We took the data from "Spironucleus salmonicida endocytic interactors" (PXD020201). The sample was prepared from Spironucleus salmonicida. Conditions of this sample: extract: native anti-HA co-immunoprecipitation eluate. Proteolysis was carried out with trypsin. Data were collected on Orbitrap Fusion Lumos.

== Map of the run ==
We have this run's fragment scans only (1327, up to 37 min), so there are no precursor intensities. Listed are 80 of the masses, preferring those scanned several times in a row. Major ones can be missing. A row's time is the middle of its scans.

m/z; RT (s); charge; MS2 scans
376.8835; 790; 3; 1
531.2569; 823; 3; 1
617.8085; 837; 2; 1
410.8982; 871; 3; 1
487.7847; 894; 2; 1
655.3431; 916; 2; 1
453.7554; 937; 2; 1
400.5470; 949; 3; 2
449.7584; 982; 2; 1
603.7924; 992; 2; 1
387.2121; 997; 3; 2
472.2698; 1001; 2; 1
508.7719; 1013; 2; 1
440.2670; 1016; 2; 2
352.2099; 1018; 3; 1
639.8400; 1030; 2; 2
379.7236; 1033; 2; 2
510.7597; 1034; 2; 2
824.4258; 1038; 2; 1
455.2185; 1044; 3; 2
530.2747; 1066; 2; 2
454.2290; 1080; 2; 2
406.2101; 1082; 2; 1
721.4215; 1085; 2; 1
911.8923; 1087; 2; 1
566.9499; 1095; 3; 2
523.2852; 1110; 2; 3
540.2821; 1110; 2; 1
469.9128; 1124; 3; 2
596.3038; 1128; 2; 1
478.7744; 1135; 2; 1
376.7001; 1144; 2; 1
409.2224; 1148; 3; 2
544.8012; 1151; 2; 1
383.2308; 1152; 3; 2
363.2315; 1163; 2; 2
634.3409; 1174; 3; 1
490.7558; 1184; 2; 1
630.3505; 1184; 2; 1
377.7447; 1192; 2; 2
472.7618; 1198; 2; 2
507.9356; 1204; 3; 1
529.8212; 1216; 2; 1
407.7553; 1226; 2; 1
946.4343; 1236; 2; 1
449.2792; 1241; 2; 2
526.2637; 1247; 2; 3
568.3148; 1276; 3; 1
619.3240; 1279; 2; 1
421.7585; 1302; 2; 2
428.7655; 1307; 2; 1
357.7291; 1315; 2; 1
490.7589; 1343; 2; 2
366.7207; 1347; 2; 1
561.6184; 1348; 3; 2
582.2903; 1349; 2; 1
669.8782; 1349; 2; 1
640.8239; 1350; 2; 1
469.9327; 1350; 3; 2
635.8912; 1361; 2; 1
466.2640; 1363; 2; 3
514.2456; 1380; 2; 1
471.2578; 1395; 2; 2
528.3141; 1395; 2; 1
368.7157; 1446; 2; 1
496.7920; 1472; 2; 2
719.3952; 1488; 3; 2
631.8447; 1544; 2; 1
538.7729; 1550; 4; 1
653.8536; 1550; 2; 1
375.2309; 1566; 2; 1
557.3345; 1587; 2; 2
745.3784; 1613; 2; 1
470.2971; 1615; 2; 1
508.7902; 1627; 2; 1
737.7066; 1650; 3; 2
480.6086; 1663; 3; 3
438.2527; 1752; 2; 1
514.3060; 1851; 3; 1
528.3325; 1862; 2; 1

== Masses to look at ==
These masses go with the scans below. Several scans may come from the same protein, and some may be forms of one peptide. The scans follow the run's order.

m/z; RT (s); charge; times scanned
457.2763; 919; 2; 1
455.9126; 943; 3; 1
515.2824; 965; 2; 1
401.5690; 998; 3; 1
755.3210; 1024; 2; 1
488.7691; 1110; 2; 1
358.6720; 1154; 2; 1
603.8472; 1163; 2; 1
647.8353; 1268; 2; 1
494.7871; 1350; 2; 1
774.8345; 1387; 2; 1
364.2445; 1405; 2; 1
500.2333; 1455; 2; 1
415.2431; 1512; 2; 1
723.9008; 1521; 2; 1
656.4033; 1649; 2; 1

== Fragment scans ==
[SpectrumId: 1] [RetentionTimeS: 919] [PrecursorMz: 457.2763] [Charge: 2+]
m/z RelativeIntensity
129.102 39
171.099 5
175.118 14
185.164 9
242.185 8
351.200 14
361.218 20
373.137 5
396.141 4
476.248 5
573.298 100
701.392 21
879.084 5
Peak labels:
mz,ion
175.118,y1 +R
361.218,y3 +SV
476.248,y4 +D
573.298,y5 +P
701.392,y6 +K
351.200,y6++
185.164,a2
242.185,internal-LK
Putative peptide: VLKPDSVR
Chance of being right: 0.99
From: Nucleoside diphosphate kinase (SS50377_10731, V6LXQ7)

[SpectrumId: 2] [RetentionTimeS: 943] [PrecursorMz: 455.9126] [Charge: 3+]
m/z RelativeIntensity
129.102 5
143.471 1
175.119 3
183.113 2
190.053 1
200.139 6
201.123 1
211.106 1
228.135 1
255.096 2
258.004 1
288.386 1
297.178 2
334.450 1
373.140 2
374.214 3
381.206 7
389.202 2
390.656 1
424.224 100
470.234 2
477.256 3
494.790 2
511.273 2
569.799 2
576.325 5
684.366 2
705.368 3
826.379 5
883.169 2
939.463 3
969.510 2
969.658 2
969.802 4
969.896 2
Peak labels:
mz,ion
175.119,y1 +R
374.214,y3 +AQ
511.273,y4 +H
826.379,y7 +EAD
939.463,y8 +I
470.234,y8++
569.799,y10++ +AK
228.135,b2 +NL
211.106,b2-NH3
200.139,a2
Putative peptide: NLAKIEADHAQR
Chance of being right: 0.99
From: Rubrerythrin 1 (SS50377_11266, V6LWN8)

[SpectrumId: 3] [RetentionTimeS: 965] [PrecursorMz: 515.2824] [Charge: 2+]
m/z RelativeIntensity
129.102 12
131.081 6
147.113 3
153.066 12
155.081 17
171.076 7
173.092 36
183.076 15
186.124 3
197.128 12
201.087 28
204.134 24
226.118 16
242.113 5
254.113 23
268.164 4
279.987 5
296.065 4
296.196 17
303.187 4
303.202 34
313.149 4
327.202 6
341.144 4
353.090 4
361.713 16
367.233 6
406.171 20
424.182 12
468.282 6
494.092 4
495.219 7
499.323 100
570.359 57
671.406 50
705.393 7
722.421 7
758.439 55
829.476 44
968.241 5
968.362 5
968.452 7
Peak labels:
mz,ion
147.113,y1 +K
204.134,y2 +G
303.202,y3 +V
499.323,y5 +PV
570.359,y6 +A
671.406,y7 +T
758.439,y8 +S
829.476,y9 +A
201.087,b2 +EA
129.102,y1-H2O
186.124,y2-H2O
327.202,y7-H2O++
183.076,b2-H2O
254.113,b3-H2O
341.144,b4-H2O
173.092,a2
197.128,internal-PV
268.164,internal-APV
296.196,internal-PVV
367.233,internal-APVV
Putative peptide: EAASTAPVVGK
Chance of being right: 0.99
From: Replication factor C, subunit 5 (SS50377_17740, V6LE23)

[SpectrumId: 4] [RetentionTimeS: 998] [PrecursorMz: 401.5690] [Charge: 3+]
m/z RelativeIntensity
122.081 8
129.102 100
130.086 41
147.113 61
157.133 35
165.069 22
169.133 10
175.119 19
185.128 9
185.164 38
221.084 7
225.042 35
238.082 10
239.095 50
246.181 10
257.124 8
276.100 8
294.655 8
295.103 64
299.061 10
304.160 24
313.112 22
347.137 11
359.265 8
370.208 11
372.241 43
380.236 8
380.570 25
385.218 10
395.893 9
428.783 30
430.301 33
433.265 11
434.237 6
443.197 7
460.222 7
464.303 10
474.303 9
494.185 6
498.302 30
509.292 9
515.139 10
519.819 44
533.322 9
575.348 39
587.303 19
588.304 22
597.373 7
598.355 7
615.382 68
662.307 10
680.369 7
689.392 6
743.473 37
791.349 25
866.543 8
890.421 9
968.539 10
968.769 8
Peak labels:
mz,ion
147.113,y1 +K
246.181,y2 +V
359.265,y3 +L
430.301,y4 +A
615.382,y6 +GQ
743.473,y7 +K
372.241,y7++
428.783,y8++ +I
464.303,y9++ +A
276.100,b2 +M[Oxidation]Q
347.137,b3 +A
460.222,b4 +I
129.102,y1-H2O
130.086,y1-NH3
598.355,y6-NH3
519.819,y10-NH3++
443.197,b4-NH3
380.236,p-CH4SO+++
395.893,p-NH3+++
257.124,internal-GQA
370.208,internal-GQAL
385.218,internal-KGQA
Putative peptide: M[Oxidation]QAIKGQALVK
Chance of being right: 0.99
From: Lipid binding protein (SS50377_19064, V6LA95)

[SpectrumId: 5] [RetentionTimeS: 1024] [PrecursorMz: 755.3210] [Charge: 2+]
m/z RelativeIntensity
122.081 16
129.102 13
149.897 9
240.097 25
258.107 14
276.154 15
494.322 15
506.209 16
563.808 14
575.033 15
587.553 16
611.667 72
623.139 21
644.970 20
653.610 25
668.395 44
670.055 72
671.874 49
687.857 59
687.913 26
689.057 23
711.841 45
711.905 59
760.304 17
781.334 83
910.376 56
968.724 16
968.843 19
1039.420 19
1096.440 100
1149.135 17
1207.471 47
Peak labels:
mz,ion
276.154,y2 +EK
506.209,y4 +DD
781.334,y6 +FQ
910.376,y7 +E
1039.420,y8 +E
1096.440,y9 +G
1207.471,y10-NH3
129.102,a2
Putative peptide: GVEQGEEFQDDEK
Chance of being right: 0.99
From: Phosphatidylinositol transfer protein (SS50377_13598, V6LP27)

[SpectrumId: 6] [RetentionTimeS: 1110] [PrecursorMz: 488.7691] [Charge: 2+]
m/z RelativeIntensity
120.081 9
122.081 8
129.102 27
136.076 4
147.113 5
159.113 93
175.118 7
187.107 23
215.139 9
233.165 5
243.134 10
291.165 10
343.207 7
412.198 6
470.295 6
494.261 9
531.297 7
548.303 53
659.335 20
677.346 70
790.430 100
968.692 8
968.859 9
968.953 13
Peak labels:
mz,ion
147.113,y1 +K
291.165,y3 +GS
548.303,y6 +SGI
677.346,y7 +E
790.430,y8 +I
187.107,b2 +SV
129.102,y1-H2O
659.335,y7-H2O
159.113,a2
215.139,internal-IE-CO
243.134,internal-IE
Putative peptide: SVIESGIGSK
Chance of being right: 0.99
From: Phosphatidylinositol transfer protein (SS50377_13598, V6LP27)

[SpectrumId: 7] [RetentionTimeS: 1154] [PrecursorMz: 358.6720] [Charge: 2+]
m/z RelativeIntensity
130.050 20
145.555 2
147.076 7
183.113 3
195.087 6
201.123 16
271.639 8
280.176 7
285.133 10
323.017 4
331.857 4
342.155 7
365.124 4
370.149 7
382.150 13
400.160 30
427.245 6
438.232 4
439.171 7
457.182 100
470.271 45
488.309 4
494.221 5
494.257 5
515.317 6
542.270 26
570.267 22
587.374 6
Peak labels: none made
Putative peptide: no confident match

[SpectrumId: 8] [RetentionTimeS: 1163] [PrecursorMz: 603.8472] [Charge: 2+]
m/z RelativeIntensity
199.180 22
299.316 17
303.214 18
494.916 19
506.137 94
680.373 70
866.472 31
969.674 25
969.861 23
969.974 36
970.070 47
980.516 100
Peak labels:
mz,ion
303.214,y2 +RK
680.373,y5 +YVD
866.472,y7 +SV
980.516,y8 +N
199.180,a2
Putative peptide: ILNSVYVDRK
Chance of being right: 0.90
From: Acyltransferase (SS50377_10543, V6LYI9)

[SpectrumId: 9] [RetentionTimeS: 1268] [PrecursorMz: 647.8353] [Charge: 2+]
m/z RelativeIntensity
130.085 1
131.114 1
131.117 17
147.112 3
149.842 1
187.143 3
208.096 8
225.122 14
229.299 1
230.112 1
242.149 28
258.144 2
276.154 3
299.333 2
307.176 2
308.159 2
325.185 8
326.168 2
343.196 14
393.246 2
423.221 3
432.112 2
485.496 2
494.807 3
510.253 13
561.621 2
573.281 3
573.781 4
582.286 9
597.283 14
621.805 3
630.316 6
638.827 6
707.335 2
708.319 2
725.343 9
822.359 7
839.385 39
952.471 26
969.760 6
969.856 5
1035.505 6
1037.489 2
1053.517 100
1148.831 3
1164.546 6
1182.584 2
Peak labels:
mz,ion
147.112,y1 +K
276.154,y2 +E
423.221,y3 +F
510.253,y4 +S
597.283,y5 +S
725.343,y6 +Q
839.385,y7 +N
952.471,y8 +L
1053.517,y9 +T
242.149,b2 +LQ
343.196,b3 +T
130.085,y1-NH3
258.144,y2-H2O
707.335,y6-H2O
708.319,y6-NH3
822.359,y7-NH3
1035.505,y9-H2O
1164.546,y10-NH3
582.286,y10-H2O++
225.122,b2-NH3
325.185,b3-H2O
326.168,b3-NH3
638.827,p-H2O++
230.112,internal-QT
Putative peptide: LQTLNQSSFEK
Chance of being right: 0.99
From: Lipid binding protein (SS50377_19064, V6LA95)

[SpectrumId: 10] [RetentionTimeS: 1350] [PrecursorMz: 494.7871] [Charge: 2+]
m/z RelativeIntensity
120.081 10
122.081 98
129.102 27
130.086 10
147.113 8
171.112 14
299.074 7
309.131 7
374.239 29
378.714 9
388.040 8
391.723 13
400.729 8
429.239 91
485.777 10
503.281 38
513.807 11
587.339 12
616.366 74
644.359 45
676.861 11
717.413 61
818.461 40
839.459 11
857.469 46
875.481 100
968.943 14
Peak labels:
mz,ion
147.113,y1 +K
374.239,y3 +NL
503.281,y4 +E
616.366,y5 +L
717.413,y6 +T
818.461,y7 +T
875.481,y8 +G
171.112,b2 +LG
129.102,y1-H2O
130.086,y1-NH3
400.729,y7-H2O++
857.469,y8-H2O
429.239,y8-H2O++
485.777,p-H2O++
Putative peptide: LGTTLENLK
Chance of being right: 0.99
From: Rubrerythrin 1 (SS50377_11266, V6LWN8)

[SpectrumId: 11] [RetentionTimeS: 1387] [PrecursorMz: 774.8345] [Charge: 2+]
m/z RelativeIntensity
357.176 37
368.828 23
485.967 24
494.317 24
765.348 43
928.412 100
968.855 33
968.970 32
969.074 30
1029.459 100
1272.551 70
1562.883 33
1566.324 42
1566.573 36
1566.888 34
Peak labels:
mz,ion
765.348,y6
928.412,y7 +Y
1029.459,y8 +T
1272.551,y10 +NE
Putative peptide: FENETYQEFADR
Chance of being right: 0.90
From: Acyltransferase (SS50377_10543, V6LYI9)

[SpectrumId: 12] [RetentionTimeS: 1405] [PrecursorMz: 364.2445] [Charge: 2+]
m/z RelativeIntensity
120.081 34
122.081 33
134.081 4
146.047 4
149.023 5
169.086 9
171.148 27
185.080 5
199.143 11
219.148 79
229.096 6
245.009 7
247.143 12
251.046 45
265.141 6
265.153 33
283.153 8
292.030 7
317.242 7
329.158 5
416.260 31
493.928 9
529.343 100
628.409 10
Peak labels:
mz,ion
416.260,y4
529.343,y5 +I
628.409,y6 +V
199.143,b2 +VV
171.148,a2
Putative peptide: VVIALGR
Chance of being right: 0.95
From: tRNA-uridine aminocarboxypropyltransferase 1 (SS50377_15083, V6LKG8)

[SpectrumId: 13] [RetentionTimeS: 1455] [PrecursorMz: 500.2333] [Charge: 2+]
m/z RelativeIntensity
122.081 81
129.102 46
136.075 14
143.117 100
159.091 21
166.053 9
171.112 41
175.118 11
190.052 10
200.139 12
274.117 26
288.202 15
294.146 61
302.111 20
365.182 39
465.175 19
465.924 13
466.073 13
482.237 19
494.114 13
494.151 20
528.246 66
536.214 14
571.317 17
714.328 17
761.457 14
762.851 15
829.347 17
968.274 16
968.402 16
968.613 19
Peak labels:
mz,ion
166.053,y1 +M[Oxidation]
294.146,y2 +K
365.182,y3 +A
528.246,y4 +Y
714.328,y5 +W
829.347,y6 +D
171.112,b2 +GL
143.117,a2
200.139,internal-AK
274.117,internal-DW-CO
302.111,internal-DW
465.175,internal-DWY
536.214,internal-DWYA
136.075,imm(Y)
159.091,imm(W)
Putative peptide: GLDWYAKM[Oxidation]
Chance of being right: 0.99
From: Rubrerythrin 1 (SS50377_11266, V6LWN8)

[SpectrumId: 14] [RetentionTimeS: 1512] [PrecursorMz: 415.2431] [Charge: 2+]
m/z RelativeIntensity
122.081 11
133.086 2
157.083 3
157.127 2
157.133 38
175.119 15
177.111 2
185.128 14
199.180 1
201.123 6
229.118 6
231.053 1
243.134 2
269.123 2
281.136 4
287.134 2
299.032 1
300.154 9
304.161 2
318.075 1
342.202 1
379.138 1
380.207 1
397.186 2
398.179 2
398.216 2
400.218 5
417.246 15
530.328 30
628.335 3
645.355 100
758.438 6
Peak labels:
mz,ion
175.119,y1 +R
304.161,y2 +E
417.246,y3 +L
530.328,y4 +I
645.355,y5 +D
758.438,y6 +L
185.128,b2 +AL
300.154,b3 +D
287.134,y2-NH3
400.218,y3-NH3
628.335,y5-NH3
157.133,a2
201.123,internal-LD-CO
229.118,internal-LD
243.134,internal-LE
342.202,internal-LDI
Putative peptide: ALDILER
Chance of being right: 0.99
From: Ribosomal protein L11 (SS50377_12996, V6LTE0)

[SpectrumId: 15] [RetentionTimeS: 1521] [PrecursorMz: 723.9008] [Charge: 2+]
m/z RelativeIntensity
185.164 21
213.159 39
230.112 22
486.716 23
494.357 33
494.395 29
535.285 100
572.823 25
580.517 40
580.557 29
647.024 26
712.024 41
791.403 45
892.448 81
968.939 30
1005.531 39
Peak labels:
mz,ion
535.285,y5
791.403,y8 +GQA
892.448,y9 +T
1005.531,y10 +L
213.159,b2 +VL
185.164,a2
230.112,internal-TQ
Putative peptide: VLTQLTGQAPSFGK
Chance of being right: 0.90
From: Ribosomal protein L11 (SS50377_12996, V6LTE0)

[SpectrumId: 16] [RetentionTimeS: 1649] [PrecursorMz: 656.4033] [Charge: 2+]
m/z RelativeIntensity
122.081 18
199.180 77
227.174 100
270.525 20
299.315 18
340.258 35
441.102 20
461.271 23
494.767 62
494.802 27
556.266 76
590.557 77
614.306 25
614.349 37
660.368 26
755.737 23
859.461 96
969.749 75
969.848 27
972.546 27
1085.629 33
Peak labels:
mz,ion
461.271,y4
660.368,y6 +AQ
859.461,y8 +AQ
972.546,y9 +L
1085.629,y10 +L
227.174,b2 +LL
340.258,b3 +L
199.180,a2
Putative peptide: LLLLAQAQSVQK
Chance of being right: 0.90
From: Replication factor C, subunit 5 (SS50377_17740, V6LE23)

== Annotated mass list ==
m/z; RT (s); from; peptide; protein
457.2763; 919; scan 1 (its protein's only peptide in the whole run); VLKPDSVR; Nucleoside diphosphate kinase (V6LXQ7) (rests on one peptide)
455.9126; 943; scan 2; NLAKIEADHAQR; Rubrerythrin 1 (V6LWN8)
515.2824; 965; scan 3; EAASTAPVVGK; Replication factor C, subunit 5 (V6LE23)
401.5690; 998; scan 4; M[Oxidation]QAIKGQALVK; Lipid binding protein (V6LA95)
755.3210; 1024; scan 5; GVEQGEEFQDDEK; Phosphatidylinositol transfer protein (V6LP27)
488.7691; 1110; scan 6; SVIESGIGSK; Phosphatidylinositol transfer protein (V6LP27)
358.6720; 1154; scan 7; unlabelled; -
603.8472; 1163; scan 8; ILNSVYVDRK; Acyltransferase (V6LYI9)
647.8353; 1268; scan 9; LQTLNQSSFEK; Lipid binding protein (V6LA95)
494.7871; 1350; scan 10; LGTTLENLK; Rubrerythrin 1 (V6LWN8)
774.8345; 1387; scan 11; FENETYQEFADR; Acyltransferase (V6LYI9)
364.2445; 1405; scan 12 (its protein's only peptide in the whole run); VVIALGR; tRNA-uridine aminocarboxypropyltransferase 1 (V6LKG8) (rests on one peptide)
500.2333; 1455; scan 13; GLDWYAKM[Oxidation]; Rubrerythrin 1 (V6LWN8)
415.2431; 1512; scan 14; ALDILER; Ribosomal protein L11 (V6LTE0)
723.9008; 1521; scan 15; VLTQLTGQAPSFGK; Ribosomal protein L11 (V6LTE0)
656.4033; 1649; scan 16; LLLLAQAQSVQK; Replication factor C, subunit 5 (V6LE23)

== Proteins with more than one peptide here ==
- Scans 2, 10 and 13: 3 peptides of Rubrerythrin 1 (SS50377_11266, V6LWN8). These scans cover residues 103-111, 146-157 and 210-217 of its 217 residues.
- Scans 3 and 16: 2 peptides of Replication factor C, subunit 5 (SS50377_17740, V6LE23). These scans cover residues 109-119 and 211-222 of its 326 residues.
- Scans 4 and 9: 2 peptides of Lipid binding protein (SS50377_19064, V6LA95). These scans cover residues 4-14 and 57-67 of its 234 residues.
- Scans 5 and 6: 2 peptides of Phosphatidylinositol transfer protein (SS50377_13598, V6LP27). These scans cover residues 184-193 and 228-240 of its 240 residues.
- Scans 8 and 11: 2 peptides of Acyltransferase (SS50377_10543, V6LYI9). These scans cover residues 149-158 and 247-258 of its 357 residues.
- Scans 14 and 15: 2 peptides of Ribosomal protein L11 (SS50377_12996, V6LTE0). These scans cover residues 35-48 and 75-81 of its 173 residues.